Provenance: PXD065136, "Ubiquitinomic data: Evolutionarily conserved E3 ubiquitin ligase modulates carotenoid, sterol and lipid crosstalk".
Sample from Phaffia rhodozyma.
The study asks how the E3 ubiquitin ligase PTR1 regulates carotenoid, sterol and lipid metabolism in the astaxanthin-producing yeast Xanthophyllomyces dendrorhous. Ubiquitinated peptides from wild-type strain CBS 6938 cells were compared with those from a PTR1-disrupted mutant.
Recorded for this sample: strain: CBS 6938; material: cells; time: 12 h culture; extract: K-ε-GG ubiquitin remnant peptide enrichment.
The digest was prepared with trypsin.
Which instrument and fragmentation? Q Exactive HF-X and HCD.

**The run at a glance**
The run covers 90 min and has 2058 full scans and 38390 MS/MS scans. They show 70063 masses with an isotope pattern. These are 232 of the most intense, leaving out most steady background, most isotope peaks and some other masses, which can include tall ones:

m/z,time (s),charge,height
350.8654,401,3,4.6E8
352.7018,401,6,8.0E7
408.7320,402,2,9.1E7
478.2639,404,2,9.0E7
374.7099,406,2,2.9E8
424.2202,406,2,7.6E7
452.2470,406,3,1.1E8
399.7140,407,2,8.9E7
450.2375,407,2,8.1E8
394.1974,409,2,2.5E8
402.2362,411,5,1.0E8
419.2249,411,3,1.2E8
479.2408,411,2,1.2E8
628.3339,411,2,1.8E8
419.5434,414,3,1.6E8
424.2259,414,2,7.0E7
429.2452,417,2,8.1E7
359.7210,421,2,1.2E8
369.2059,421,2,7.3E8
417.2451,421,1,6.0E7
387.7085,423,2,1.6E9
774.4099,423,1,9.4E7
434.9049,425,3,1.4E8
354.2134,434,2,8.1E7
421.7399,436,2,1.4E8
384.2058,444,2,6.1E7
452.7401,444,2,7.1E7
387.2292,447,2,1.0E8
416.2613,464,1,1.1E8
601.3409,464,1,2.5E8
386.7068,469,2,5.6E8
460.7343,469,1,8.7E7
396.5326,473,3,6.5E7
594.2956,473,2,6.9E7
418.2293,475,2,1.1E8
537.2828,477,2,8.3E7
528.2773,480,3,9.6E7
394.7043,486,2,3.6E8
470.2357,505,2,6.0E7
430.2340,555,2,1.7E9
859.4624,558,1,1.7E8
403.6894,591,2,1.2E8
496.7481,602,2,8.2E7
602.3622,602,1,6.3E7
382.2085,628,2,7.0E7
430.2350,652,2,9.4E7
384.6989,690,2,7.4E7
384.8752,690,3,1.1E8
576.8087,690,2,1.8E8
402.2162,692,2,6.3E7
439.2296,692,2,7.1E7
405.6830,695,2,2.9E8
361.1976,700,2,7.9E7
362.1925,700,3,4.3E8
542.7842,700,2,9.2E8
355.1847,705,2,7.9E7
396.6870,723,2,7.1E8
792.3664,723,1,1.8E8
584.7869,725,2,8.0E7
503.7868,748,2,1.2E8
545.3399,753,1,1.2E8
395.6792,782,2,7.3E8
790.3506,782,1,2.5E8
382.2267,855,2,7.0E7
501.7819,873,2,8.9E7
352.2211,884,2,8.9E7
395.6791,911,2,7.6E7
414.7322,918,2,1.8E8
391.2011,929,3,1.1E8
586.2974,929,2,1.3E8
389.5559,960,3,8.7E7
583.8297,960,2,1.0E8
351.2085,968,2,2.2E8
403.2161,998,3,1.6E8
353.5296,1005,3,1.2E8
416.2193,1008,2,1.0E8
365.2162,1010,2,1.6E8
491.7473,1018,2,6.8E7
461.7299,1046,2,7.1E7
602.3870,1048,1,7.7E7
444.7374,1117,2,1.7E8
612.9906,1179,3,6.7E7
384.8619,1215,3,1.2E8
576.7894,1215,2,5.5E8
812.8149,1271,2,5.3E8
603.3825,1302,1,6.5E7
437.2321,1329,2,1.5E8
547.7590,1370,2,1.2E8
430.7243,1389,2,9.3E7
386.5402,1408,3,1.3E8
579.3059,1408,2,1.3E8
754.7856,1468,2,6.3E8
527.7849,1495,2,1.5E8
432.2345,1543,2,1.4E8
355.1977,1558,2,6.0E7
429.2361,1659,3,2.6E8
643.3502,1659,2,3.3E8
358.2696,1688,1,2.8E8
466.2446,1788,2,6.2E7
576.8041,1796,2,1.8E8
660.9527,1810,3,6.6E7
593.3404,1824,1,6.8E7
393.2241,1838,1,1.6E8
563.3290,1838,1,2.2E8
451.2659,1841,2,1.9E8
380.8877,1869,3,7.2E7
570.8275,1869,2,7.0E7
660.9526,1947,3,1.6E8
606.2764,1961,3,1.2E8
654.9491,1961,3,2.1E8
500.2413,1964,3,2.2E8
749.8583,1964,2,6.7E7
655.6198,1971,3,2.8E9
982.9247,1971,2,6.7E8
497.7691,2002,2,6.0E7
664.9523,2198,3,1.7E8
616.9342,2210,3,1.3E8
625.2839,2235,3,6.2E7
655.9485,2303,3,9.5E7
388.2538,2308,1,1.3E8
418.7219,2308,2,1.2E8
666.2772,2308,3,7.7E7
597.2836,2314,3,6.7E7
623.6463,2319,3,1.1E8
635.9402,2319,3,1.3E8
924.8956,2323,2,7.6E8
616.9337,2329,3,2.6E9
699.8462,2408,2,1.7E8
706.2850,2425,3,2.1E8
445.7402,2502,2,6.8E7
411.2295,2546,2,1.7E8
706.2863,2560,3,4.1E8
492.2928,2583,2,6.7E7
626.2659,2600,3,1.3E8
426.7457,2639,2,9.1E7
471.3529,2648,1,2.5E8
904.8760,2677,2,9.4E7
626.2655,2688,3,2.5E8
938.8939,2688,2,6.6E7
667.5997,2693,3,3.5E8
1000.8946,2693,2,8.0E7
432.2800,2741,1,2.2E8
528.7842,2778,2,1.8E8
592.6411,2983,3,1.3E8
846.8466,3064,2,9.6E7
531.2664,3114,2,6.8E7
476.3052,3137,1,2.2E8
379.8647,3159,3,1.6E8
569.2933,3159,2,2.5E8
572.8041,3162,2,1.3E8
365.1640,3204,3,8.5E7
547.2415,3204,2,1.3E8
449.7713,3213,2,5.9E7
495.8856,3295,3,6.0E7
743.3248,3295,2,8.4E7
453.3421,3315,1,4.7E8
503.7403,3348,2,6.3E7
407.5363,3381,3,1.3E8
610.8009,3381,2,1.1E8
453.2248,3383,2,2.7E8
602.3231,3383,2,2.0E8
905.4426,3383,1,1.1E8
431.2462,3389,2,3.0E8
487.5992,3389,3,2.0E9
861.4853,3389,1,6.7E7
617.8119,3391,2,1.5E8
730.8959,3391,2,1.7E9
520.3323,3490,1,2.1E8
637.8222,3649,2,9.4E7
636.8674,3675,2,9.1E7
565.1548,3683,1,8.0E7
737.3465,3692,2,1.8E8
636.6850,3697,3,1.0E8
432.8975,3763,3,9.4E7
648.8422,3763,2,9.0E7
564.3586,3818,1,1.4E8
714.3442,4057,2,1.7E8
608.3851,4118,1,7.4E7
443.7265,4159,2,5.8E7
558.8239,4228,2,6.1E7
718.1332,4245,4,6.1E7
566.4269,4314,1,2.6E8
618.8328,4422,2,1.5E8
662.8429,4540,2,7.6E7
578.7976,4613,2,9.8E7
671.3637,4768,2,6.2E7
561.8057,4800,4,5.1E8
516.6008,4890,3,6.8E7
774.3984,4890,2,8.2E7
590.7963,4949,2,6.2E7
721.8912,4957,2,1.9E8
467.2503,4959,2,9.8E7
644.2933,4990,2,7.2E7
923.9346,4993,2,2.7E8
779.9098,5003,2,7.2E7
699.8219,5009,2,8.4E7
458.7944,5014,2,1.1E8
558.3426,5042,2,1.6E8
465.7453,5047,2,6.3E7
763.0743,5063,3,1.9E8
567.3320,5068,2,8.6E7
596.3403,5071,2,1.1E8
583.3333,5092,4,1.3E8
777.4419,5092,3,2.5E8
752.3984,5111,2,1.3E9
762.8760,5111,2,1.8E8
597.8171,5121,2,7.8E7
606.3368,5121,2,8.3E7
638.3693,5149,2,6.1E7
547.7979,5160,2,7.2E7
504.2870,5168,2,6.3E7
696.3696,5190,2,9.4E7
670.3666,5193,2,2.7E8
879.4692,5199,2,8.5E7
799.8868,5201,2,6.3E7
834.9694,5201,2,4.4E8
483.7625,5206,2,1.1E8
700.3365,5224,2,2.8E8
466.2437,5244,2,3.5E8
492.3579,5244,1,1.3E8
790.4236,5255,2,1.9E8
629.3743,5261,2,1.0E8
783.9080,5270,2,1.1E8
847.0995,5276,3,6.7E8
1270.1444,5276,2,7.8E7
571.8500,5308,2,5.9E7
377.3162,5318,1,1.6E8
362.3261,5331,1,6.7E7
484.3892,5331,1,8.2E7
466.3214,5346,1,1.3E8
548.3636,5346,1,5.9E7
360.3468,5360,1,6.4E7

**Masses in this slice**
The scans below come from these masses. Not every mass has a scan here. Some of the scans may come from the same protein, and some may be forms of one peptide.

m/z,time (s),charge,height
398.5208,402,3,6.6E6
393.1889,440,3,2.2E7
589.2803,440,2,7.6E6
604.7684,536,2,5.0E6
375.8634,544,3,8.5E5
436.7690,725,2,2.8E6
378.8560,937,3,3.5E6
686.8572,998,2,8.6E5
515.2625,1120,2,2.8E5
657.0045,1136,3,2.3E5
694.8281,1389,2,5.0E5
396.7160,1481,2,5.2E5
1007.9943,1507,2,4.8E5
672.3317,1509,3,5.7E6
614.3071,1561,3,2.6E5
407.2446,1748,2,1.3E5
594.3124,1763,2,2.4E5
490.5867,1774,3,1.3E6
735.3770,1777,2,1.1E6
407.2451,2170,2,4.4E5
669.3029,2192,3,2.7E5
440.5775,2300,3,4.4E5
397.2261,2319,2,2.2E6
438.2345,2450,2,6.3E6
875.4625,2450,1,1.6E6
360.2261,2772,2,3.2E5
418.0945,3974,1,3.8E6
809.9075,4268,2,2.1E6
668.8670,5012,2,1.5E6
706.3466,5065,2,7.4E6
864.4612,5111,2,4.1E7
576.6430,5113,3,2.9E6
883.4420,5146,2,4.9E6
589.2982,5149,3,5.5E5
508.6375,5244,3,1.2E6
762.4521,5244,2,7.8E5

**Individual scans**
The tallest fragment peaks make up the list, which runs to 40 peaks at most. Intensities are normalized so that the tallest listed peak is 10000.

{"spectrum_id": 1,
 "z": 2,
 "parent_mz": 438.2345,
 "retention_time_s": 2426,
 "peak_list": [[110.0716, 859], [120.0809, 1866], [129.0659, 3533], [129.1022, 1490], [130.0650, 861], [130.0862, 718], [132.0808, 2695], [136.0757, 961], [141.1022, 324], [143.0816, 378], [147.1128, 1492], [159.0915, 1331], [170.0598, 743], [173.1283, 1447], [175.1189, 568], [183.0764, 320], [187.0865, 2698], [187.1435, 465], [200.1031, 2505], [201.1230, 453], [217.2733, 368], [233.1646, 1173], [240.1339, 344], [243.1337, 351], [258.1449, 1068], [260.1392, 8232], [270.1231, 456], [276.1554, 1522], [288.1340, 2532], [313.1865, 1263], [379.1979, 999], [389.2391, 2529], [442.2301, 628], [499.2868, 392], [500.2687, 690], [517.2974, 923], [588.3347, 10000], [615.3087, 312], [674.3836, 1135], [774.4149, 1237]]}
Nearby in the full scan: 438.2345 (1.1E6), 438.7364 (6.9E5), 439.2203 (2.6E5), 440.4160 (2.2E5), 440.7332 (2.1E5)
Assigned peaks: 147.11 is y1 +K; 276.16 is y2 +E; 389.24 is y3 +L; 517.30 is y4 +Q; 588.33 is y5 +A; 774.41 is y6 +W; 288.13 is b2 +TW; 129.10 is y1-H2O; 130.09 is y1-NH3; 258.14 is y2-H2O; 499.29 is y4-H2O; 500.27 is y4-NH3; 379.20 is y6-NH3 2+; 270.12 is b2-H2O; 260.14 is a2; 200.10 is int(AQ); 243.13 is int(LE); 313.19 is int(AQL); 442.23 is int(AQLE); 159.09 is immonium W
Best candidate: TWAQLEK
Match confidence: high

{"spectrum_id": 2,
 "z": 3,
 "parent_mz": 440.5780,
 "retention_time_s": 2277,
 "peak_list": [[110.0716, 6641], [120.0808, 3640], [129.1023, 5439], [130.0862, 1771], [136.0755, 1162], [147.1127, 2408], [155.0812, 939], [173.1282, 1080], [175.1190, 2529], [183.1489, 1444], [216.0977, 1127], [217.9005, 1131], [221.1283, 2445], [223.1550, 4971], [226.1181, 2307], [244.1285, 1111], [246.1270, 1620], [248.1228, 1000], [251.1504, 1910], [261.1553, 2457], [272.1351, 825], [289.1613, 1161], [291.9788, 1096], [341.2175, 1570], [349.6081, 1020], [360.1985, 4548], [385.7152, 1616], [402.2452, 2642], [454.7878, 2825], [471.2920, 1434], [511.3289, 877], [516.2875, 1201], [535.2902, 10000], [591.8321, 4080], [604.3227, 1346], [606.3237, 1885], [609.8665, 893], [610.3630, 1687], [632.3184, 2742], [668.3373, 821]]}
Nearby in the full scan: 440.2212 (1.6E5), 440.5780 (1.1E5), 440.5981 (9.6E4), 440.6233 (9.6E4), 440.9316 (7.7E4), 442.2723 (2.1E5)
Assigned peaks: 175.12 is y1 +R; 289.16 is y3 +GG; 402.25 is y4 +I; 385.72 is y7 2+ +RPD; 535.29 is y10 2+ +AID; 591.83 is y11 2+ +I; 251.15 is b2 +HI; 516.29 is b9 2+; 272.14 is y3-NH3; 223.16 is a2; 110.07 is immonium H
Best candidate: HIAIDRPDIGGR
Match confidence: high

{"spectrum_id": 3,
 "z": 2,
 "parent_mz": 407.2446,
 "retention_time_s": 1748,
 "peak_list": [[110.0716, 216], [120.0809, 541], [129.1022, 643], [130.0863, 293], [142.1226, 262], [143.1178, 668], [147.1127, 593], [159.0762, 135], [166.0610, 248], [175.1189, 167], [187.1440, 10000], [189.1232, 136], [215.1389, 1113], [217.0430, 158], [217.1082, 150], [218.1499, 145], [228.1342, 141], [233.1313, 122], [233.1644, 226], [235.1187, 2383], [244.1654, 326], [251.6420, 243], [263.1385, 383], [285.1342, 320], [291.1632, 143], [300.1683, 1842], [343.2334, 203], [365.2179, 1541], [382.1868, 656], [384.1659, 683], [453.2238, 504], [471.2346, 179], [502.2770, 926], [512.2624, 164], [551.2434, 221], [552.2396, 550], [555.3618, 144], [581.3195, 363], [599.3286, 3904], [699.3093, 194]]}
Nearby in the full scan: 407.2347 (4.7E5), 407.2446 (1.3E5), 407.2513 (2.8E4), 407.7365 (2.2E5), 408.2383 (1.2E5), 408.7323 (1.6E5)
Assigned peaks: 147.11 is y1 +K; 244.17 is y2 +P; 159.08 is b2 +SA; 129.10 is y1-H2O; 130.09 is y1-NH3
Best candidate: SALNAIPK
Match confidence: fairly high

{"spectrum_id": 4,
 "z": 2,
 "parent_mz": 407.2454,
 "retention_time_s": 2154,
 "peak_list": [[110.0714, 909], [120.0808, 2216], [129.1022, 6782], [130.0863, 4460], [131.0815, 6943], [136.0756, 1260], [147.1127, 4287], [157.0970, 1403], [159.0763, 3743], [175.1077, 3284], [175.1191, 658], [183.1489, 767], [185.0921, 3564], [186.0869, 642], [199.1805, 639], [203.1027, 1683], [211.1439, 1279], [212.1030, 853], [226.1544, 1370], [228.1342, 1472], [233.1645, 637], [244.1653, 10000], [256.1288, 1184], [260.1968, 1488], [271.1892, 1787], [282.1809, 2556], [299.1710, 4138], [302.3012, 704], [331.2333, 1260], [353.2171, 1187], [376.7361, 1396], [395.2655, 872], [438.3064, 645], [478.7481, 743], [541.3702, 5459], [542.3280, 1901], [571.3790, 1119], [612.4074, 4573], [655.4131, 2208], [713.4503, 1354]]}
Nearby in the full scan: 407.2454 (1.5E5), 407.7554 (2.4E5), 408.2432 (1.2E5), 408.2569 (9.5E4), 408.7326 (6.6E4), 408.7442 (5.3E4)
The same precursor as scan 3, but 7 min later. Recurring here: scan 3's b2, y1 and y2.
Assigned peaks: 147.11 is y1 +K; 244.17 is y2 +P; 542.33 is y5 +NAI; 655.41 is y6 +L; 159.08 is b2 +SA; 129.10 is y1-H2O; 130.09 is y1-NH3; 226.15 is y2-H2O; 131.08 is a2; 282.18 is int(AIP); 299.17 is int(ALN)
Best candidate: SALNAIPK
Match confidence: high
Looks chimeric with: TTAPLALK/2 at m/z 407.76, with 203.10 is b2; 260.20 is y2; 331.23 is y3; 541.37 is y5; 612.41 is y6; 713.45 is y7

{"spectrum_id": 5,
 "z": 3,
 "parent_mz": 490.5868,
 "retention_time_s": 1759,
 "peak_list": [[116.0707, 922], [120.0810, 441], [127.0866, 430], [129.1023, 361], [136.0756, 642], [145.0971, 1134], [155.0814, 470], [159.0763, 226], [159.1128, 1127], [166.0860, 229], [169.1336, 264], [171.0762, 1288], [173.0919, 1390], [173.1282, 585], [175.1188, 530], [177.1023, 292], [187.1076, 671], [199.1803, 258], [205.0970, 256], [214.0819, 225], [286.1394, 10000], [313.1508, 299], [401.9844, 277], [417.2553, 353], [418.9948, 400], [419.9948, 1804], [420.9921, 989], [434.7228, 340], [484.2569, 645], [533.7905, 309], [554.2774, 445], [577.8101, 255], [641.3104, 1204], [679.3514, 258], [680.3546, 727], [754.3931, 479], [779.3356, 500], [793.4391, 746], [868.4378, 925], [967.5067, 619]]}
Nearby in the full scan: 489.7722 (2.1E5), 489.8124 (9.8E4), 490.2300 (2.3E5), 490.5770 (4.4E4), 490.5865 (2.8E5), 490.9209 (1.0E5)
Assigned peaks: 175.12 is y1 +R; 554.28 is y5; 641.31 is y6 +S; 754.39 is y7 +L; 868.44 is y8 +N; 434.72 is y8 2+; 967.51 is y9 +V; 484.26 is y9 2+; 533.79 is y10 2+ +V; 173.09 is b2 +AT; 155.08 is b2-H2O; 145.10 is a2
Best candidate: ATGSSVVNLSGHANR
Match confidence: high

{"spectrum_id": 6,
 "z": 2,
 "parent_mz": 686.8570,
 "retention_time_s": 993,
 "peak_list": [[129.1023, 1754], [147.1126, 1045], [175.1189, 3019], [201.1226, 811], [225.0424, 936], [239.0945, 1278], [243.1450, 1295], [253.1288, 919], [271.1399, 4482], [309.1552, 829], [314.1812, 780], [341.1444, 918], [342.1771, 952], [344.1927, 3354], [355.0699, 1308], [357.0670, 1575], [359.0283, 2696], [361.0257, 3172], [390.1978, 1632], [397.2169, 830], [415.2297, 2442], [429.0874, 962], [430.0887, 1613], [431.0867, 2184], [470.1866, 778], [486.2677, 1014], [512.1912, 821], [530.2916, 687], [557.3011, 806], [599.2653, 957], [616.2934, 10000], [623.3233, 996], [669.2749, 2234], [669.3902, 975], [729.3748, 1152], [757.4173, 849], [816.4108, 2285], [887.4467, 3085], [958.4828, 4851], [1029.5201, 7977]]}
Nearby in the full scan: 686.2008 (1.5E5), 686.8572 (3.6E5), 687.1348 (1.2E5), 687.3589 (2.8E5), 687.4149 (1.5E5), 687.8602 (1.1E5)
Assigned peaks: 147.11 is y1 +K; 390.20 is y3 +NE; 616.29 is y5 +PE; 729.37 is y6 +L; 816.41 is y7 +S; 887.45 is y8 +A; 958.48 is y9 +A; 1029.52 is y10 +A; 344.19 is b2 +TK(gg); 415.23 is b3 +A; 486.27 is b4 +A; 557.30 is b5 +A; 757.42 is b7 +SL; 129.10 is y1-H2O; 599.27 is y5-NH3; 397.22 is b3-H2O; 201.12 is int(SL); 314.18 is int(K(gg)A); 341.14 is int(PEN); 470.19 is int(PENE)
Best candidate: TK(gg)AAASLPENEK
Match confidence: high

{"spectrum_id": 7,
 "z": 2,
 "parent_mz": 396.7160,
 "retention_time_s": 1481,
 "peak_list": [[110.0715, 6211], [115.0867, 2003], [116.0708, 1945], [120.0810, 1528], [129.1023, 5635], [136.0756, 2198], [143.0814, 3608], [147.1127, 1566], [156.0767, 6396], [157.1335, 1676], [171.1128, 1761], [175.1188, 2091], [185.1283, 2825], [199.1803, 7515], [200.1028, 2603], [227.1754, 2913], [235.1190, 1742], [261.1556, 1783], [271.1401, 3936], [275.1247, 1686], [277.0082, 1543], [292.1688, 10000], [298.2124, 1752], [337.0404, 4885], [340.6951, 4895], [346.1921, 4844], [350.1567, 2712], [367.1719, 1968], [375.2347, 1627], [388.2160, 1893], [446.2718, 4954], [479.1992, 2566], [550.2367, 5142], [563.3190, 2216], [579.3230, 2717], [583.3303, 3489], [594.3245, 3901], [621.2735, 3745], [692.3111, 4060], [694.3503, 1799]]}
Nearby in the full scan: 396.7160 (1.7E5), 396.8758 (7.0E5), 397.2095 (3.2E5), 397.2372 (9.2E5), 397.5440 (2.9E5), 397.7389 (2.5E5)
Assigned peaks: 147.11 is y1 +K; 261.16 is y2 +N; 594.32 is y5 +SFV; 346.19 is y6 2+ +P; 129.10 is y1-H2O; 171.11 is a2; 120.08 is immonium F
Best candidate: TPSFVNK
Match confidence: medium
Looks chimeric with: ILAAQAAAEGHH/3 at m/z 396.88, with 156.08 is y1; 227.18 is b2; 298.21 is b3; 350.16 is y3; 479.20 is y4; 550.24 is y5; 621.27 is y6; 692.31 is y7

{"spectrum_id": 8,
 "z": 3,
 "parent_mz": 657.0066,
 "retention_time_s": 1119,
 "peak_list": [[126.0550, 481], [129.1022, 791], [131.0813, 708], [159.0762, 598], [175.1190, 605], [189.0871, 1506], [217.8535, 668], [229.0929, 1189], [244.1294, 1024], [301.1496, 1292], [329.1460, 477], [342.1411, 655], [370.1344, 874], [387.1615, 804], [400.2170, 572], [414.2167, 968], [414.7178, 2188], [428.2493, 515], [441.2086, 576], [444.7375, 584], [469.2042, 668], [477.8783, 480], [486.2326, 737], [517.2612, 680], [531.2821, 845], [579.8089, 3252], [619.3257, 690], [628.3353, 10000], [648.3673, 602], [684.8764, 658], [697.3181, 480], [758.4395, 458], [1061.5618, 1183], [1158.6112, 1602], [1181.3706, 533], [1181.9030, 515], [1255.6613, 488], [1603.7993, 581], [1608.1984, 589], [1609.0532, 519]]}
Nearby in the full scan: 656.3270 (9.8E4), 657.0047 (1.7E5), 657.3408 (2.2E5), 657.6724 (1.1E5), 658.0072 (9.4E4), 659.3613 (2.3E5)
Assigned peaks: 1061.56 is y9; 531.28 is y9 2+; 1158.61 is y10 +P; 579.81 is y10 2+; 1255.66 is y11 +P; 628.34 is y11 2+; 684.88 is y12 2+ +L; 159.08 is b2 +SA; 387.16 is b4 +NN; 486.23 is b5 +V; 129.10 is y1-H2O; 619.33 is y11-H2O 2+; 370.13 is b4-NH3; 469.20 is b5-NH3; 697.32 is b7-NH3; 131.08 is a2; 229.09 is int(NN); 329.15 is int(NVD)
Best candidate: SANNVDLPPPSGSSEKK(gg)K
Match confidence: low
Other possibilities: SANNVDLPPPSGSSEK(gg)KK (low)
The doubt is over which residue is modified.

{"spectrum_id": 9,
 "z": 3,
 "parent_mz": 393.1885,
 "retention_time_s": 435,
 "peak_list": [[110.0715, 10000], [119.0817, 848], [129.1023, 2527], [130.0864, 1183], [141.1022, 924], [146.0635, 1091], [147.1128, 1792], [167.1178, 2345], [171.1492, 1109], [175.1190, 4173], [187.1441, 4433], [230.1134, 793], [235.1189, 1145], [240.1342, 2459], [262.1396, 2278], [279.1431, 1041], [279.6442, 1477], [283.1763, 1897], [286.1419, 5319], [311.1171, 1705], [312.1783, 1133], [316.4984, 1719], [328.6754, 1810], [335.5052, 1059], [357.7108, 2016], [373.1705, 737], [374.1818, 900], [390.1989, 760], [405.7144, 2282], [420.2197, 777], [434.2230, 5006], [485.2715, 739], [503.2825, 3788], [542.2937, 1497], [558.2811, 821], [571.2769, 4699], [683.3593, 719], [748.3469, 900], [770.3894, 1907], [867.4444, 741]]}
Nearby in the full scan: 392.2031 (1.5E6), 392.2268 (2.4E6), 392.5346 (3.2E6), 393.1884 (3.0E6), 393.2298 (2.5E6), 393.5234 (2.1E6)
Assigned peaks: 175.12 is y1 +R; 312.18 is y2 +H; 683.36 is y4 +EK(gg); 770.39 is y5 +S; 867.44 is y6 +P; 434.22 is y6 2+; 335.51 is y7 3+ +H; 311.12 is b2 +(ac)-MH; 146.06 is a1; 110.07 is immonium H
Best candidate: (ac)-MHPSEK(gg)HR
Match confidence: high

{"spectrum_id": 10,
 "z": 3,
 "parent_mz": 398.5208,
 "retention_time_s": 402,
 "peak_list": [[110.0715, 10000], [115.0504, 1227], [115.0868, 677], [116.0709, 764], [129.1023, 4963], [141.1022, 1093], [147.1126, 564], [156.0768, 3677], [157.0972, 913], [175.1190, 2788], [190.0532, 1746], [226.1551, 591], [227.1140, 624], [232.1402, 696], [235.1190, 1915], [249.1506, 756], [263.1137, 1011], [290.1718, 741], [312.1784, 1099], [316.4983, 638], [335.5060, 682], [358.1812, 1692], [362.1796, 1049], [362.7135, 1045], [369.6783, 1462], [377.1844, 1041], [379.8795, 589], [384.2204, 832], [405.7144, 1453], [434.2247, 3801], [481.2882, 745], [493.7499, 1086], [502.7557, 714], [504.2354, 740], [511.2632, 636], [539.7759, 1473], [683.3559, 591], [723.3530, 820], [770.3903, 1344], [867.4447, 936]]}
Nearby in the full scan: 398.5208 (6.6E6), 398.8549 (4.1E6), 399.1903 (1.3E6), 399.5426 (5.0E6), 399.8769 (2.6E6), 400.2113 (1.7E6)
Compared with scan 9, this peptide measures about 16.00 Da heavier. The peaks in common include that scan's y1, y2, y4, y5, y6, y6 2+ and y7 3+.
Assigned peaks: 175.12 is y1 +R; 312.18 is y2 +H; 683.36 is y4 +EK(gg); 770.39 is y5 +S; 867.44 is y6 +P; 434.22 is y6 2+; 502.76 is y7 2+ +H; 335.51 is y7 3+; 190.05 is b1 +(ac)-M(ox); 377.18 is y5-NH3 2+; 493.75 is y7-H2O 2+; 263.11 is b2-CH4SO; 235.12 is int(HP); 110.07 is immonium H
Best candidate: (ac)-M(ox)HPSEK(gg)HR
Match confidence: high

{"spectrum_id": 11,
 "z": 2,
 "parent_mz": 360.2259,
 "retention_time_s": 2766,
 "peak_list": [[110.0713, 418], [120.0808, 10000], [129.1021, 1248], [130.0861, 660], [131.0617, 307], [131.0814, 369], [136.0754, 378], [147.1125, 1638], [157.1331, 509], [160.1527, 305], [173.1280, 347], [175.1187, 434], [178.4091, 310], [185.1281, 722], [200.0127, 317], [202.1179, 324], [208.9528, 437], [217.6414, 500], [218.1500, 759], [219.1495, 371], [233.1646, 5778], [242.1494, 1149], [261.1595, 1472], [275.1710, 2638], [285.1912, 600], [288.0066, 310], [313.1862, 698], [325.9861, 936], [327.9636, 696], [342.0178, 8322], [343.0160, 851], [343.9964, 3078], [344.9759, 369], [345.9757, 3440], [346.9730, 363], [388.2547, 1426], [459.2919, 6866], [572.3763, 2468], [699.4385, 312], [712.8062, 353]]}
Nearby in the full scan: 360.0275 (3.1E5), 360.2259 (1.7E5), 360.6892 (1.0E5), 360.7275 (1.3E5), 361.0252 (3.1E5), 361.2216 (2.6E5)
Assigned peaks: 147.11 is y1 +K; 218.15 is y2 +A; 275.17 is y3 +G; 388.25 is y4 +L; 459.29 is y5 +A; 572.38 is y6 +L; 261.16 is b2 +FL; 129.10 is y1-H2O; 130.09 is y1-NH3; 233.16 is a2; 157.13 is int(LA-CO); 185.13 is int(LA); 242.15 is int(ALG); 313.19 is int(ALGA); 120.08 is immonium F
Best candidate: FLALGAK
Match confidence: high

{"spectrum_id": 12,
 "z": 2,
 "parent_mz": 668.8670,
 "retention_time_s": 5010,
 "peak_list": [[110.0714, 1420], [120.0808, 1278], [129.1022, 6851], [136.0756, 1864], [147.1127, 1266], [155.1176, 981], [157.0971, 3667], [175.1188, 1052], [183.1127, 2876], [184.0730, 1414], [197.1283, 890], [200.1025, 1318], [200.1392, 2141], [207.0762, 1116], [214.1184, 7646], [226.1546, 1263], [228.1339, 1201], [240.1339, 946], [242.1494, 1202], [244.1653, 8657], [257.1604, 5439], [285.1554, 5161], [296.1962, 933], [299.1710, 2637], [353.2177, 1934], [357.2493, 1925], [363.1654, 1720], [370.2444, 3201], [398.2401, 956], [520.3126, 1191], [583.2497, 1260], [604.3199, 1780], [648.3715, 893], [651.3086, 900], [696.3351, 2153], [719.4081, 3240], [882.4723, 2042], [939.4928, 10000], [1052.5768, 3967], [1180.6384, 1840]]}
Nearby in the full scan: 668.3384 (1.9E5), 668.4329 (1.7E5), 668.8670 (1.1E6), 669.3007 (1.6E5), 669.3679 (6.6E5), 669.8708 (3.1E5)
Assigned peaks: 147.11 is y1 +K; 244.17 is y2 +P; 357.25 is y3 +L; 520.31 is y4 +Y; 648.37 is y5 +Q; 719.41 is y6 +A; 882.47 is y7 +Y; 939.49 is y8 +G; 1052.58 is y9 +L; 1180.64 is y11 +GA; 157.10 is b2 +GV; 214.12 is b3 +G; 285.16 is b4 +A; 398.24 is b5 +L; 226.15 is y2-H2O; 129.10 is a2; 257.16 is a4; 370.24 is a5; 200.10 is int(AQ); 228.13 is int(VGA); 242.15 is int(GAL); 299.17 is int(GALG); 363.17 is int(YAQ); 136.08 is immonium Y
Best candidate: GVGALGYAQYLPK
Match confidence: high

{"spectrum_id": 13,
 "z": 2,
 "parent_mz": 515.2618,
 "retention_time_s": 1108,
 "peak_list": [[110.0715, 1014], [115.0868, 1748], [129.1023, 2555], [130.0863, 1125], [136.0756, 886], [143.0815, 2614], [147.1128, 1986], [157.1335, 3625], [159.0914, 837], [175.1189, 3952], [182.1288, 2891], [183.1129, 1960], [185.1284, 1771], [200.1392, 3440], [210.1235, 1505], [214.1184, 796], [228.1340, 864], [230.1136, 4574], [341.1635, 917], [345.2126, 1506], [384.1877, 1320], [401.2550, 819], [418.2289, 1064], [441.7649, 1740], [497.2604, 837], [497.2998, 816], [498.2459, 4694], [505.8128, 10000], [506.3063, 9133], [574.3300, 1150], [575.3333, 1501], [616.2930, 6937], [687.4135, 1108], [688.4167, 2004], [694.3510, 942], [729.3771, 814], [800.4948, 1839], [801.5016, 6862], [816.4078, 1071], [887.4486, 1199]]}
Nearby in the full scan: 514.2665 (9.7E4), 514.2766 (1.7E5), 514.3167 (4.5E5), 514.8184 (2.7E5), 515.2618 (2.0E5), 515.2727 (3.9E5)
Compared with scan 6, the neutral mass is about 343.19 Da lighter. Shared peaks include that scan's y1, y5, y6, y7 and y8. Moved by the same mass: that scan's b4 to 143.08 (b2 here).
Assigned peaks: 147.11 is y1 +K; 616.29 is y5; 729.38 is y6 +L; 816.41 is y7 +S; 887.45 is y8 +A; 143.08 is b2 +AA; 214.12 is b3 +A; 129.10 is y1-H2O; 130.09 is y1-NH3; 115.09 is a2
Best candidate: AAASLPENEK
Match confidence: fairly high
Looks chimeric with: QVLIRPSSK/2 at m/z 514.32, with 228.13 is b2; 418.23 is y4; 574.33 is y5; 687.41 is y6; 800.49 is y7

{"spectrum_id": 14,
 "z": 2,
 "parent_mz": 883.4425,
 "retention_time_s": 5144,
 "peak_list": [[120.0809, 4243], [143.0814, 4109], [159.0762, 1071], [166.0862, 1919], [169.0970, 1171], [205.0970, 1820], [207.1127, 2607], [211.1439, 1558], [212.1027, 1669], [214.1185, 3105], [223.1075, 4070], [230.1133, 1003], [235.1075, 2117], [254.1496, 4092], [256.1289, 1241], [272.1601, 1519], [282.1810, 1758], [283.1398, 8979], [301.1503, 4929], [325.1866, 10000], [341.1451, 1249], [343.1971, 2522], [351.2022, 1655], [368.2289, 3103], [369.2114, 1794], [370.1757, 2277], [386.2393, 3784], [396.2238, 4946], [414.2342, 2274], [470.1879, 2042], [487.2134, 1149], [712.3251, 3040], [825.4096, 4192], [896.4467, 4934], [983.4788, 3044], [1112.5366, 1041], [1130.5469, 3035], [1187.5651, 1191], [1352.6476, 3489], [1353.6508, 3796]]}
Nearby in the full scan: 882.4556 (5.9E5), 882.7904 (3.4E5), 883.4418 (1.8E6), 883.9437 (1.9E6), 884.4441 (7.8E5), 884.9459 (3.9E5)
Compared with scan 13, the neutral mass is about 736.36 Da heavier. The peaks in common include scan 13's b2 and b3. Moved by the same mass: scan 13's y5 to 1352.65 (y11 here).
Assigned peaks: 166.09 is y1 +F; 223.11 is y2 +G; 370.18 is y3 +F; 1352.65 is y11; 143.08 is b2 +AA; 214.12 is b3 +A; 301.15 is b4 +S; 414.23 is b5 +L; 205.10 is y2-H2O; 283.14 is b4-H2O; 396.22 is b5-H2O; 386.24 is a5; 212.10 is int(AAS-H2O); 230.11 is int(AAS); 254.15 is int(ASL-H2O); 272.16 is int(ASL); 341.15 is int(PEN); 343.20 is int(AASL); 369.21 is int(ASLP); 470.19 is int(PENE); 712.33 is int(PENEK(gg)); 825.41 is int(PENEK(gg)L); 120.08 is immonium F; 1353.65 is y11 iso1
Best candidate: AAASLPENEK(gg)LASFGF
Match confidence: fairly high

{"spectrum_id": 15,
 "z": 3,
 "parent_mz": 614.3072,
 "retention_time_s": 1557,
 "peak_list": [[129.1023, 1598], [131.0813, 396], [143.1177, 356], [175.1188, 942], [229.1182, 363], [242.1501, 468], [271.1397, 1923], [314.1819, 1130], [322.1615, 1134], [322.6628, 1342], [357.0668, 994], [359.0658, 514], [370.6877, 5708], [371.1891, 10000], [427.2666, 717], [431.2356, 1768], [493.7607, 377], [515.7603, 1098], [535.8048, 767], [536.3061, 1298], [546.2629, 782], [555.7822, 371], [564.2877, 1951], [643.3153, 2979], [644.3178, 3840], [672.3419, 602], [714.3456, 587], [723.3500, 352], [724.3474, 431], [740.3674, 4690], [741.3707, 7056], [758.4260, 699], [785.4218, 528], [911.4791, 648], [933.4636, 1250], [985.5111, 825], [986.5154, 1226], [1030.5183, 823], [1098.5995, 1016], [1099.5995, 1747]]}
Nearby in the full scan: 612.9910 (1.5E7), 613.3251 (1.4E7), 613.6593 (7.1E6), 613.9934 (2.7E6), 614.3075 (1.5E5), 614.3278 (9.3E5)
Assigned peaks: 131.08 is y1 2+ +K(gg); 933.46 is y8; 1030.52 is y9 +P; 515.76 is y9 2+; 564.29 is y10 2+ +P; 714.35 is b7
Best candidate: SANNVDLPPPSGSSEKK(gg)
Match confidence: low
Other possibilities: SANNVDLPPPSGSSEK(gg)K (very low)
The doubt is over which residue is modified.

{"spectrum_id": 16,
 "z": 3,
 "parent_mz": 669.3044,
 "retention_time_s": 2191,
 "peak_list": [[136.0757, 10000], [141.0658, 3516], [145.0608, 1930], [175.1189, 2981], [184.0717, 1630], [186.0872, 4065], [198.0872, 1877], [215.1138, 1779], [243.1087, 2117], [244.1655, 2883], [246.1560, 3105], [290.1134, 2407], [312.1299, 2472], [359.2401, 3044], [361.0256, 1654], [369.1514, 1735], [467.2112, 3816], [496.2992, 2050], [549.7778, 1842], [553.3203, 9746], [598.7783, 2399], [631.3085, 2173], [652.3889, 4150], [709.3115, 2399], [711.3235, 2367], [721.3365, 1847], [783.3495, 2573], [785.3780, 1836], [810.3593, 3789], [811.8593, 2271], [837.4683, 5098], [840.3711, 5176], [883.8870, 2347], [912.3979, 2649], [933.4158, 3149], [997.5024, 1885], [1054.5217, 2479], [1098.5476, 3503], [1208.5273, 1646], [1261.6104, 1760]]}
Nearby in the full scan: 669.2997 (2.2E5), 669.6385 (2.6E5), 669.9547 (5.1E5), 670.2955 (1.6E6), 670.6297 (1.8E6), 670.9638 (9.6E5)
Assigned peaks: 721.34 is y7; 933.42 is y9 +PD; 467.21 is y9 2+; 1208.53 is y12 +TSS; 145.06 is b2 +GS; 290.11 is b3-H2O; 136.08 is immonium Y
Best candidate: GSYFTK(gg)TSSPDTADTADK
Match confidence: low

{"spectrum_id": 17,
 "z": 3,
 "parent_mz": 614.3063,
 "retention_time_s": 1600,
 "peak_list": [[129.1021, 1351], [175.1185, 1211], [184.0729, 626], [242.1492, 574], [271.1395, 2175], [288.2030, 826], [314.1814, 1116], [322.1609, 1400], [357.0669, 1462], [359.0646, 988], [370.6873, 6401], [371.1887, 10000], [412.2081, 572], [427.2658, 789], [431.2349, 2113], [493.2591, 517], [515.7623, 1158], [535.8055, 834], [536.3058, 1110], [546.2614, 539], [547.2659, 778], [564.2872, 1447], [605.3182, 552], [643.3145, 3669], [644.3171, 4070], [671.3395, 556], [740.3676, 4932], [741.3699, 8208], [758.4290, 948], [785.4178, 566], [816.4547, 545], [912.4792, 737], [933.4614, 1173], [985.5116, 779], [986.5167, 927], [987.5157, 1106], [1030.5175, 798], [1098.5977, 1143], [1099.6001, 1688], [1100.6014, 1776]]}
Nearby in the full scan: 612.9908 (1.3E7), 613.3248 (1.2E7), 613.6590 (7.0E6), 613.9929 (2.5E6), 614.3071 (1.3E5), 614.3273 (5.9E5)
Assigned peaks: 605.32 is y4; 933.46 is y8; 1030.52 is y9 +P; 515.76 is y9 2+; 564.29 is y10 2+ +P; 129.10 is y1-H2O
Best candidate: SANNVDLPPPSGSSEK(gg)K
Match confidence: medium
Other possibilities: SANNVDLPPPSGSSEKK(gg) (very low)
The doubt is over which residue is modified.

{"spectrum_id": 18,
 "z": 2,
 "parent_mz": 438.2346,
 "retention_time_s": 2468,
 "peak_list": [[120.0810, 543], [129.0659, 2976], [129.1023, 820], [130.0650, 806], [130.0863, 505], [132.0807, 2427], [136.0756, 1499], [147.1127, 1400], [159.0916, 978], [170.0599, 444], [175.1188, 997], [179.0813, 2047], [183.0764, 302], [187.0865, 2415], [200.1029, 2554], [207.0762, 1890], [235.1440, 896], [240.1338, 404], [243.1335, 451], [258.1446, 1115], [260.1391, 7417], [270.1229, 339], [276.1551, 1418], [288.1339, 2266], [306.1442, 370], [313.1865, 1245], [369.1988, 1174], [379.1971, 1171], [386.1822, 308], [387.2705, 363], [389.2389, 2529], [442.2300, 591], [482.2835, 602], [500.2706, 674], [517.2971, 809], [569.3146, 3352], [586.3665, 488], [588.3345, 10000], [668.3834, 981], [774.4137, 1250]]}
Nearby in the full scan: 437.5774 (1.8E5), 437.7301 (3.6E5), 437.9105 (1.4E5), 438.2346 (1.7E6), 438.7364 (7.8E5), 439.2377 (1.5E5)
The same precursor as scan 1. Recurring here: that scan's b2, y1, y2, y3, y4, y5 and y6.
Assigned peaks: 147.11 is y1 +K; 276.16 is y2 +E; 389.24 is y3 +L; 517.30 is y4 +Q; 588.33 is y5 +A; 774.41 is y6 +W; 288.13 is b2 +TW; 129.10 is y1-H2O; 130.09 is y1-NH3; 258.14 is y2-H2O; 500.27 is y4-NH3; 379.20 is y6-NH3 2+; 270.12 is b2-H2O; 260.14 is a2; 200.10 is int(AQ); 243.13 is int(LE); 313.19 is int(AQL); 386.18 is int(WAQ); 442.23 is int(AQLE); 159.09 is immonium W
Best candidate: TWAQLEK
Match confidence: high

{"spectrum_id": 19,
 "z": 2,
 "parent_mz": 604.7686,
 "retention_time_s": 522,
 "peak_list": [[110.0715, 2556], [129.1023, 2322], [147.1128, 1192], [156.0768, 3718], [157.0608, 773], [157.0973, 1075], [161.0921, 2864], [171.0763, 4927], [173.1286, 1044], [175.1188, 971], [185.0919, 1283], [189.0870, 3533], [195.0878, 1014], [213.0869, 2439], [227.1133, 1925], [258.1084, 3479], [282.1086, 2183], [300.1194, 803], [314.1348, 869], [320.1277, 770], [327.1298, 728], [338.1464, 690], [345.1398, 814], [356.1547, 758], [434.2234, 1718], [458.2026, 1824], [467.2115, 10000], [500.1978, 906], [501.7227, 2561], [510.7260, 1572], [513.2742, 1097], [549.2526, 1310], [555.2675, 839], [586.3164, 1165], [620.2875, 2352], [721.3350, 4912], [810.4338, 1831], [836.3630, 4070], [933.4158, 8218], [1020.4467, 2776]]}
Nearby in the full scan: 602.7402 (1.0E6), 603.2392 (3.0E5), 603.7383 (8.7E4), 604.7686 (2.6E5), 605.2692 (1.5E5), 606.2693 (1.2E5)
Assigned peaks: 147.11 is y1 +K; 434.22 is y4 +TAD; 549.25 is y5 +D; 620.29 is y6 +A; 721.34 is y7 +T; 836.36 is y8 +D; 933.42 is y9 +P; 467.21 is y9 2+; 1020.45 is y10 +S; 510.73 is y10 2+; 189.09 is b2 +TS; 129.10 is y1-H2O; 458.20 is y9-H2O 2+; 501.72 is y10-H2O 2+; 171.08 is b2-H2O; 258.11 is b3-H2O; 161.09 is a2; 157.10 is int(SP-CO); 185.09 is int(SP); 213.09 is int(PD); 282.11 is int(SPD-H2O); 300.12 is int(SPD); 314.13 is int(PDT); 500.20 is int(PDTAD)
Best candidate: TSSPDTADTADK
Match confidence: high

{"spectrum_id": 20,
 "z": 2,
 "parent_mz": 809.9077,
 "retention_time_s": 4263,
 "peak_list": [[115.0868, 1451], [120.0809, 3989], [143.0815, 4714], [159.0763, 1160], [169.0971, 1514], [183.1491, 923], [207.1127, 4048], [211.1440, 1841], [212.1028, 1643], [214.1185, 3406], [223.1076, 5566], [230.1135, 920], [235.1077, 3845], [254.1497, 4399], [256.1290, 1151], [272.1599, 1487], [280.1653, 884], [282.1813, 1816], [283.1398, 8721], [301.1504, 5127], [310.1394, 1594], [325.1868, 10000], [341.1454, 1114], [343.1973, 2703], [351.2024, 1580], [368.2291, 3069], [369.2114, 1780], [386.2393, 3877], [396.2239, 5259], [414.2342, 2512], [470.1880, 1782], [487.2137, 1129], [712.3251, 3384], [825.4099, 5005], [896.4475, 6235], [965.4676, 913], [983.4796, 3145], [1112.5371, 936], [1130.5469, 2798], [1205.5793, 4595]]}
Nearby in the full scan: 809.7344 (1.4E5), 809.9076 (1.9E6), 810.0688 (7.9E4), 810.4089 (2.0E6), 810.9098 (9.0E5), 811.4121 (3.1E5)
Against scan 14, the neutral mass is about 147.07 Da lighter. The peaks in common include that scan's b2, b3, b4 and b5. Moved by the same mass: that scan's y3 to 223.11 (y2 here), y11 to 1205.58 (y10 here).
Assigned peaks: 223.11 is y2 +FG; 310.14 is y3 +S; 1205.58 is y10; 143.08 is b2 +AA; 214.12 is b3 +A; 301.15 is b4 +S; 414.23 is b5 +L; 283.14 is b4-H2O; 396.22 is b5-H2O; 115.09 is a2; 386.24 is a5; 212.10 is int(AAS-H2O); 230.11 is int(AAS); 254.15 is int(ASL-H2O); 272.16 is int(ASL); 341.15 is int(PEN); 343.20 is int(AASL); 369.21 is int(ASLP); 470.19 is int(PENE); 712.33 is int(PENEK(gg)); 825.41 is int(PENEK(gg)L); 120.08 is immonium F
Best candidate: AAASLPENEK(gg)LASFG
Match confidence: fairly high

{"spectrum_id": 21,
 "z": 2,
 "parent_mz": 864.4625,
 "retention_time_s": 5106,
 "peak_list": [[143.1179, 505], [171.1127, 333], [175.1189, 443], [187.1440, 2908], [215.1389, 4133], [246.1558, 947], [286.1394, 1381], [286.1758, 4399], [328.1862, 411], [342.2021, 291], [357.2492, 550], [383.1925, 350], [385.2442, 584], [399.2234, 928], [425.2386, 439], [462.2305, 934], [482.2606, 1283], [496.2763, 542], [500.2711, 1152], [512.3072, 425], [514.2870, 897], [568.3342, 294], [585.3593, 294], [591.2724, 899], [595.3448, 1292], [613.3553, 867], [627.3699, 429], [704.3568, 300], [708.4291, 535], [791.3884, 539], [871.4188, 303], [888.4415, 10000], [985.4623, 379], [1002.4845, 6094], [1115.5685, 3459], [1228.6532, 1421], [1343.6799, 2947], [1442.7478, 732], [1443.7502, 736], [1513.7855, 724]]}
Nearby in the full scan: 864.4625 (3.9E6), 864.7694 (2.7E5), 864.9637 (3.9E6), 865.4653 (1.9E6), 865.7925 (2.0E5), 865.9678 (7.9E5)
Assigned peaks: 175.12 is y1 +R; 246.16 is y2 +A; 462.23 is y4 +SE; 591.27 is y5 +E; 704.36 is y6 +I; 791.39 is y7 +S; 888.44 is y8 +P; 1002.48 is y9 +N; 1115.57 is y10 +L; 1228.65 is y11 +L; 1343.68 is y12 +D; 1442.75 is y13 +V; 1513.79 is y14 +A; 215.14 is b2 +TL; 286.18 is b3 +A; 385.24 is b4 +V; 500.27 is b5 +D; 613.36 is b6 +L; 871.42 is y8-NH3; 985.46 is y9-NH3; 482.26 is b5-H2O; 595.34 is b6-H2O; 708.43 is b7-H2O; 187.14 is a2; 357.25 is a4; 585.36 is a6; 143.12 is int(AV-CO); 171.11 is int(AV); 286.14 is int(AVD); 328.19 is int(VDL); 342.20 is int(DLL); 399.22 is int(LAVD); 1443.75 is y13 iso1
Best candidate: TLAVDLLNPSIESEAR
Match confidence: high

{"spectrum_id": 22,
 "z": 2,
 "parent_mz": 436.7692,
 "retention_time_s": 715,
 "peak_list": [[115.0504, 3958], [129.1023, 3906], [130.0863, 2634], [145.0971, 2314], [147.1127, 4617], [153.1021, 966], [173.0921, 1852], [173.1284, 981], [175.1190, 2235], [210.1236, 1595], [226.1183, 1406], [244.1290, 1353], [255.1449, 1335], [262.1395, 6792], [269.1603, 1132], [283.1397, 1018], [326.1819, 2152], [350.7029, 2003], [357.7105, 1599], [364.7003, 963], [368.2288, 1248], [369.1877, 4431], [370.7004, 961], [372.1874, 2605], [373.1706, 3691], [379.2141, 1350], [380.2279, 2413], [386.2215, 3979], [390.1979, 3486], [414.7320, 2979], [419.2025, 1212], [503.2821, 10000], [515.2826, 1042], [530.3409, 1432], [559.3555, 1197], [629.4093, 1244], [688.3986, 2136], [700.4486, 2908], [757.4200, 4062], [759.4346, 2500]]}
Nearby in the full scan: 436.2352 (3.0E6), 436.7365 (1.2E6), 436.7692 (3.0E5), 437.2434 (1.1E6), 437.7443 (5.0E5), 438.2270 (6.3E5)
Assigned peaks: 175.12 is y1 +R; 530.34 is y3 +K(gg)L; 629.41 is y4 +V; 700.45 is y5 +A; 173.09 is b2 +TA; 244.13 is b3 +A; 226.12 is b3-H2O; 145.10 is a2
Best candidate: TAAVK(gg)LR
Match confidence: fairly high

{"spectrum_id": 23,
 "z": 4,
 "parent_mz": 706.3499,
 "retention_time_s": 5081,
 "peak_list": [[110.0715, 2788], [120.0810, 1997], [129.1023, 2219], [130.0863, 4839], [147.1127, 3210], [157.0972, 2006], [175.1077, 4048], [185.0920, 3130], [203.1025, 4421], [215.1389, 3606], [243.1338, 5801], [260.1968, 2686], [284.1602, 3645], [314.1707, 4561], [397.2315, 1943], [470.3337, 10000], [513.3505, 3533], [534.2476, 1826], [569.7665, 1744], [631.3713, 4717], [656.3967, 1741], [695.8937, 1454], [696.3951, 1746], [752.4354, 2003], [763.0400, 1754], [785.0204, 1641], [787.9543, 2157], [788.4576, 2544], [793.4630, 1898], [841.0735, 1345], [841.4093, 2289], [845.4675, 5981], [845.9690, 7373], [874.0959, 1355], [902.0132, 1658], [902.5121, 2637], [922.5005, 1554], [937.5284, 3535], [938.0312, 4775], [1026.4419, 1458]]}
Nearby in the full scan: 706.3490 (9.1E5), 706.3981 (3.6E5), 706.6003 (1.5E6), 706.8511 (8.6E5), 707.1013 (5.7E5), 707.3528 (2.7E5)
Assigned peaks: 147.11 is y1 +K; 260.20 is y2 +L; 470.33 is y4 +PL; 656.40 is y6 +AD; 793.46 is y7 +H; 397.23 is y7 2+; 922.50 is y8 +E; 763.04 is y20 3+; 841.07 is y22 3+ +AY; 874.10 is y23 3+ +V; 203.10 is b2 +TT; 534.25 is b10 2+; 569.77 is b11 2+ +A; 785.02 is b21 3+; 129.10 is y1-H2O; 130.09 is y1-NH3; 185.09 is b2-H2O; 284.16 is b3-H2O; 175.11 is a2; 215.14 is int(LE-CO); 243.13 is int(LE); 110.07 is immonium H; 120.08 is immonium F; 841.41 is y22 3+ iso1
Best candidate: TTVAYHEAGHAVC(cam)GWFLEHADPLLK
Match confidence: fairly high

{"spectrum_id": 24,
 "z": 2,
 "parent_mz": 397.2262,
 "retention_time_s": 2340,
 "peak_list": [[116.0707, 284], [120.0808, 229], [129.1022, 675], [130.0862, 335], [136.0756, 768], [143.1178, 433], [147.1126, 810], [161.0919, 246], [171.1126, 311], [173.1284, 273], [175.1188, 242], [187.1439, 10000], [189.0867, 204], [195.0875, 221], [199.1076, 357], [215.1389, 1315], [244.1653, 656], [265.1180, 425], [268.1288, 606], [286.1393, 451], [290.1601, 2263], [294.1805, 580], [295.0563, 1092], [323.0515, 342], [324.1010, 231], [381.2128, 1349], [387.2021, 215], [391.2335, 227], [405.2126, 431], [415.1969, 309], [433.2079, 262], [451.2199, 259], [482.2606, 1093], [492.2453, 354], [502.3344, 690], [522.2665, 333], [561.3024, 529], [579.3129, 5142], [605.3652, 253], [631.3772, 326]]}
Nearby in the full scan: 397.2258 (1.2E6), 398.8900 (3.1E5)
Assigned peaks: 147.11 is y1 +K; 294.18 is y2 +F; 381.21 is y3 +S; 482.26 is y4 +T; 579.31 is y5 +P; 290.16 is y5 2+; 215.14 is b2 +TL; 129.10 is y1-H2O; 130.09 is y1-NH3; 561.30 is y5-H2O; 187.14 is a2; 161.09 is int(TS-CO); 171.11 is int(PT-CO); 189.09 is int(TS); 199.11 is int(PT); 268.13 is int(PTS-H2O); 286.14 is int(PTS); 433.21 is int(PTSF); 120.08 is immonium F
Best candidate: TLPTSFK
Match confidence: fairly high

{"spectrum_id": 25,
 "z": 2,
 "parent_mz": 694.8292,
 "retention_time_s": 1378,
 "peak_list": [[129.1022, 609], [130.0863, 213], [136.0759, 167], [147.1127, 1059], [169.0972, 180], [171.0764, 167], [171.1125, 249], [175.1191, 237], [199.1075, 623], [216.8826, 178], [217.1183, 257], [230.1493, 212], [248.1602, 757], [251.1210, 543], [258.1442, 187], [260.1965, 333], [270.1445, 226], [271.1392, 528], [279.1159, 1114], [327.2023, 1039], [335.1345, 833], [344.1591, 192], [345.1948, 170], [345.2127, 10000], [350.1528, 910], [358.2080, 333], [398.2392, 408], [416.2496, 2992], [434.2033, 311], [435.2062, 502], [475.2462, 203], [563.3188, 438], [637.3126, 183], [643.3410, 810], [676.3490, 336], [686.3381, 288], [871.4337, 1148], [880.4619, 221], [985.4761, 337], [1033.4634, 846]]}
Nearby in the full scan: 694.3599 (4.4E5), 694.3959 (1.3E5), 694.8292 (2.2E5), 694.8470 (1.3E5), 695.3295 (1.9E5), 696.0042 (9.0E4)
Assigned peaks: 147.11 is y1 +K; 358.21 is y3 +PN; 643.34 is y6 +PTS; 871.43 is y8 +PM; 985.48 is y9 +N; 129.10 is y1-H2O; 130.09 is y1-NH3
Best candidate: GASSTNPMPTSPNK
Match confidence: fairly high

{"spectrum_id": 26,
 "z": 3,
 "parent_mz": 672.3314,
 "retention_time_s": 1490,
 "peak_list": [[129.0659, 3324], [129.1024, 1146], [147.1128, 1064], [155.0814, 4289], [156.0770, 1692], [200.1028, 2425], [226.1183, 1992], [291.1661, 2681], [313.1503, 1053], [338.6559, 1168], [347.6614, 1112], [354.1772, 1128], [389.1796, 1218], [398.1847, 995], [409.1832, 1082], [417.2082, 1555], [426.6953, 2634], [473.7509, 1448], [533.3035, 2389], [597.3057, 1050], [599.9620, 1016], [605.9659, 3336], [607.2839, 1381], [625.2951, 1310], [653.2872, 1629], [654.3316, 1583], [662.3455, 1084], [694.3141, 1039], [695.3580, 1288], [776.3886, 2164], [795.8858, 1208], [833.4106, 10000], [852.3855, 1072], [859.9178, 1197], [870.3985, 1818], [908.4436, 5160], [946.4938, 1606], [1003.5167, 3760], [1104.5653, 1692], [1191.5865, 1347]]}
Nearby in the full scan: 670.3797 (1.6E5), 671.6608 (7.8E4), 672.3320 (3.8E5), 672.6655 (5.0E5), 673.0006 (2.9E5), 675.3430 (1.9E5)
Assigned peaks: 147.11 is y1 +K; 291.17 is y3 +GS; 533.30 is y4 +K(gg); 662.35 is y5 +E; 776.39 is y6 +N; 833.41 is y7 +G; 417.21 is y7 2+; 946.49 is y8 +L; 473.75 is y8 2+; 1003.52 is y9 +G; 1104.57 is y10 +T; 1191.59 is y11 +S; 695.36 is y13 2+ +PT; 795.89 is y16 2+ +GSG; 859.92 is y18 2+ +GA; 908.44 is y19 2+ +P; 605.97 is y19 3+; 129.07 is b2 +AG; 200.10 is b3 +A; 354.18 is b5 +PG; 129.10 is y1-H2O; 155.08 is int(PG); 226.12 is int(GAP)
Best candidate: AGAPGAGSGPTSTGLGNEK(gg)GSK
Match confidence: high

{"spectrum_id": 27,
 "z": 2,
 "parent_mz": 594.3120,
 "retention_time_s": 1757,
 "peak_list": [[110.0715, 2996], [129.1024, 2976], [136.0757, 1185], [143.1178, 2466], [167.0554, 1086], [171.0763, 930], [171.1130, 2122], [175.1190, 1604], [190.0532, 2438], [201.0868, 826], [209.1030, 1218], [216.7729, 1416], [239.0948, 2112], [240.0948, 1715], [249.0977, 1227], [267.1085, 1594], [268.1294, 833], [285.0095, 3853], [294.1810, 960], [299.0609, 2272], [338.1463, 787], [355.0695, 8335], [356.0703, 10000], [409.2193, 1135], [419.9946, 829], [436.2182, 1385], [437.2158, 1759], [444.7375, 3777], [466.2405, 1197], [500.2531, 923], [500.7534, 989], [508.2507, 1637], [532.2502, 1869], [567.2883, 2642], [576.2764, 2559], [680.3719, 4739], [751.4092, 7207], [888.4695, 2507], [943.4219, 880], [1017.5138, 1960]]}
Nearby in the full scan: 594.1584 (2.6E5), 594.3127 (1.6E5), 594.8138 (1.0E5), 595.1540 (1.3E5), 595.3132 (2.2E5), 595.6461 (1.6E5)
Assigned peaks: 175.12 is y1 +R; 466.24 is y4 +AGY; 567.29 is y5 +T; 680.37 is y6 +L; 751.41 is y7 +A; 888.47 is y8 +H; 444.74 is y8 2+; 1017.51 is y9 +E; 171.11 is b2 +AV; 437.22 is b4 +EH; 508.25 is b5 +A; 500.25 is y9-H2O 2+; 143.12 is a2; 409.22 is a4; 209.10 is int(HA); 249.10 is int(EH-H2O); 267.11 is int(EH); 338.15 is int(EHA); 110.07 is immonium H; 136.08 is immonium Y; 500.75 is y9-H2O 2+ iso1
Best candidate: AVEHALTAGYR
Match confidence: high

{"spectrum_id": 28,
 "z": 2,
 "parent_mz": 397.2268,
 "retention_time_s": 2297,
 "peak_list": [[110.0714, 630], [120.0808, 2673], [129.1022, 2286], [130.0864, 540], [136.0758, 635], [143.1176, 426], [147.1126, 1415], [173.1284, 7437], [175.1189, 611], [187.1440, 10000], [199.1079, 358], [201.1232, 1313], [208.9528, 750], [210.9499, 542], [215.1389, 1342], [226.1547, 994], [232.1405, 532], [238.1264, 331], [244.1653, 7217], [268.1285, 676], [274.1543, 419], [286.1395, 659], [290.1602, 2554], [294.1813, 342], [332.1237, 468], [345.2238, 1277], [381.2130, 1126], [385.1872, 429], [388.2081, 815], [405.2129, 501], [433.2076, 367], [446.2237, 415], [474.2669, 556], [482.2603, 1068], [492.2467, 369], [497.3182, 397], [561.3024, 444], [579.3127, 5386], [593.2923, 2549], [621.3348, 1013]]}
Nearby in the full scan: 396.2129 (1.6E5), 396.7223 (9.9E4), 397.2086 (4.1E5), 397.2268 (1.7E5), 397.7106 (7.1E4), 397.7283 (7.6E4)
The same precursor as scan 24. The peaks in common include that scan's b2, y1, y2, y3, y4, y5 and y5 2+.
Assigned peaks: 147.11 is y1 +K; 294.18 is y2 +F; 381.21 is y3 +S; 482.26 is y4 +T; 579.31 is y5 +P; 290.16 is y5 2+; 215.14 is b2 +TL; 129.10 is y1-H2O; 130.09 is y1-NH3; 561.30 is y5-H2O; 187.14 is a2; 199.11 is int(PT); 268.13 is int(PTS-H2O); 286.14 is int(PTS); 433.21 is int(PTSF); 120.08 is immonium F
Best candidate: TLPTSFK
Match confidence: fairly high

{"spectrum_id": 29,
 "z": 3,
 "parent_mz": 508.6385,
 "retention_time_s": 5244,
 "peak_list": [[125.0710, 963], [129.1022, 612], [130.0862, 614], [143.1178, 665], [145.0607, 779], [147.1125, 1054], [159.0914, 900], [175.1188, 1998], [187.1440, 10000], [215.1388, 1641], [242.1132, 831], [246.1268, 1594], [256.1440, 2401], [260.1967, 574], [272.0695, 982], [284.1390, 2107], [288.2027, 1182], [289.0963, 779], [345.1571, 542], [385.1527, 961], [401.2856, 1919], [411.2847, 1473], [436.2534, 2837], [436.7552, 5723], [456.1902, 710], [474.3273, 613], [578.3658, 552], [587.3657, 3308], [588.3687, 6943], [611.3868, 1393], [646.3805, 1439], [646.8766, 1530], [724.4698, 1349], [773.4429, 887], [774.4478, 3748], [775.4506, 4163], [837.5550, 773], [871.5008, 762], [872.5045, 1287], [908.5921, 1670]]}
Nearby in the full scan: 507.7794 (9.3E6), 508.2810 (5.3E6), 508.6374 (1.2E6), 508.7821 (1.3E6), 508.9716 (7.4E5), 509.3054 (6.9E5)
Assigned peaks: 147.11 is y1 +K; 260.20 is y2 +L; 187.14 is y3 2+ +L; 474.33 is y4 +T; 611.39 is y5 +H; 724.47 is y6 +L; 837.56 is y7 +L; 908.59 is y8 +A; 215.14 is b2 +TL; 129.10 is y1-H2O; 130.09 is y1-NH3; 646.38 is y11-H2O 2+; 646.88 is y11-NH3 2+; 345.16 is int(C(cam)IA)
Best candidate: TLQC(cam)IALLHTLLK
Match confidence: high
Looks chimeric with: SGPWWLLR/2 at m/z 507.78, with 145.06 is b2; 175.12 is y1; 242.11 is b3; 288.20 is y2; 401.29 is y3; 587.37 is y4; 773.44 is y5

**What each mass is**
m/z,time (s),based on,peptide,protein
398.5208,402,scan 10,(ac)-M(ox)HPSEK(gg)HR,Tpt-domain-containing protein (A0A0F7SHI2)
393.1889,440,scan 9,(ac)-MHPSEK(gg)HR,Tpt-domain-containing protein (A0A0F7SHI2)
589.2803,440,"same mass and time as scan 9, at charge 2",(ac)-MHPSEK(gg)HR,Tpt-domain-containing protein (A0A0F7SHI2)
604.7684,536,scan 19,TSSPDTADTADK,Uncharacterized protein (A0A0F7SW48)
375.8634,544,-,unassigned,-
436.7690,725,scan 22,TAAVK(gg)LR,rpL13A
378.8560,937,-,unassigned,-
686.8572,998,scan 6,TK(gg)AAASLPENEK,rpL13A
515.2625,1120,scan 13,AAASLPENEK,rpL13A
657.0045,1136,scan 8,SANNVDLPPPSGSSEKK(gg)K (site uncertain),Tpt-domain-containing protein (A0A0F7SHI2)
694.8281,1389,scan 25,GASSTNPMPTSPNK,Atp-dependent metallopeptidase hfl (A0A0F7STH1)
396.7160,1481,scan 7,TPSFVNK (uncertain),"Dna repair snf2 family (A0A0F7SN98), if the peptide is right"
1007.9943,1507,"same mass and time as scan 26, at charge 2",AGAPGAGSGPTSTGLGNEK(gg)GSK,Uncharacterized conserved protein (A0A0F7SRA3)
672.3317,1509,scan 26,AGAPGAGSGPTSTGLGNEK(gg)GSK,Uncharacterized conserved protein (A0A0F7SRA3)
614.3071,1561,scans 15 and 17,SANNVDLPPPSGSSEK(gg)K (site uncertain),Tpt-domain-containing protein (A0A0F7SHI2)
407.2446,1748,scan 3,SALNAIPK,Uncharacterized conserved protein (A0A0F7SRA3)
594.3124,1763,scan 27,AVEHALTAGYR,Glycerol dehydrogenase (A0A0F7SVX0)
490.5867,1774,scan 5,ATGSSVVNLSGHANR,Uncharacterized protein (A0A0F7SW48)
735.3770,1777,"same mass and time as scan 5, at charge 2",ATGSSVVNLSGHANR,Uncharacterized protein (A0A0F7SW48)
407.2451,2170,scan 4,SALNAIPK,Uncharacterized conserved protein (A0A0F7SRA3)
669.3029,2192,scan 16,GSYFTK(gg)TSSPDTADTADK (uncertain),"Uncharacterized protein (A0A0F7SW48), if the peptide is right"
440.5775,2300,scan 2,HIAIDRPDIGGR,Atp-dependent metallopeptidase hfl (A0A0F7STH1)
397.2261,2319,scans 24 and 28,TLPTSFK,Glycerol dehydrogenase (A0A0F7SVX0)
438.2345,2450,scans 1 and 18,TWAQLEK,Glycerol dehydrogenase (A0A0F7SVX0)
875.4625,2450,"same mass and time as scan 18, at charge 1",TWAQLEK,Glycerol dehydrogenase (A0A0F7SVX0)
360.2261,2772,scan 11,FLALGAK,Atp-dependent metallopeptidase hfl (A0A0F7STH1)
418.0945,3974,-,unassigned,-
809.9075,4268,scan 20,AAASLPENEK(gg)LASFG,rpL13A
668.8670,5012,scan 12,GVGALGYAQYLPK,Atp-dependent metallopeptidase hfl (A0A0F7STH1)
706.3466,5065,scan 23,TTVAYHEAGHAVC(cam)GWFLEHADPLLK,Atp-dependent metallopeptidase hfl (A0A0F7STH1)
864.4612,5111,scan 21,TLAVDLLNPSIESEAR,40S ribosomal protein S27 (A0A0F7SQY3)
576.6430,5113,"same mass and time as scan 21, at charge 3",TLAVDLLNPSIESEAR,40S ribosomal protein S27 (A0A0F7SQY3)
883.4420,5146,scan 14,AAASLPENEK(gg)LASFGF,rpL13A
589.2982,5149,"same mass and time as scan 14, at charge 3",AAASLPENEK(gg)LASFGF,rpL13A
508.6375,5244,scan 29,TLQC(cam)IALLHTLLK,Dna repair snf2 family (A0A0F7SN98)
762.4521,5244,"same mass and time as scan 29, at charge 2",TLQC(cam)IALLHTLLK,Dna repair snf2 family (A0A0F7SN98)

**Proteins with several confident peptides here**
- Scans 1, 18, 24, 27 and 28: 3 peptides of Glycerol dehydrogenase (A0A0F7SVX0, Phaffia rhodozyma). These scans cover residues 2-8, 33-43 and 142-148 of its 309 residues.
- Scans 2, 11, 12, 23 and 25: 5 peptides of Atp-dependent metallopeptidase hfl (A0A0F7STH1, Phaffia rhodozyma). These scans cover residues 81-94, 359-365, 499-510, 596-620 and 627-639 of its 823 residues.
- Scans 3, 4 and 26: 2 peptides of Uncharacterized conserved protein (A0A0F7SRA3, Phaffia rhodozyma). These scans cover residues 65-72 and 271-292 of its 304 residues.
- Scans 5 and 19: 2 peptides of Uncharacterized protein (A0A0F7SW48, Phaffia rhodozyma). These scans cover residues 16-42 of its 162 residues. Scan 16 may belong here too.
- Scans 6, 13, 14, 20 and 22: 5 peptides of Ribosomal protein L13A (rpL13A, Q9C1U7, Phaffia rhodozyma). These scans cover residues 175-199 of its 199 residues.
- Scans 8, 9, 10, 15 and 17: 3 peptides of Tpt-domain-containing protein (A0A0F7SHI2, Phaffia rhodozyma). These scans cover residues 1-8 and 16-33 of its 328 residues.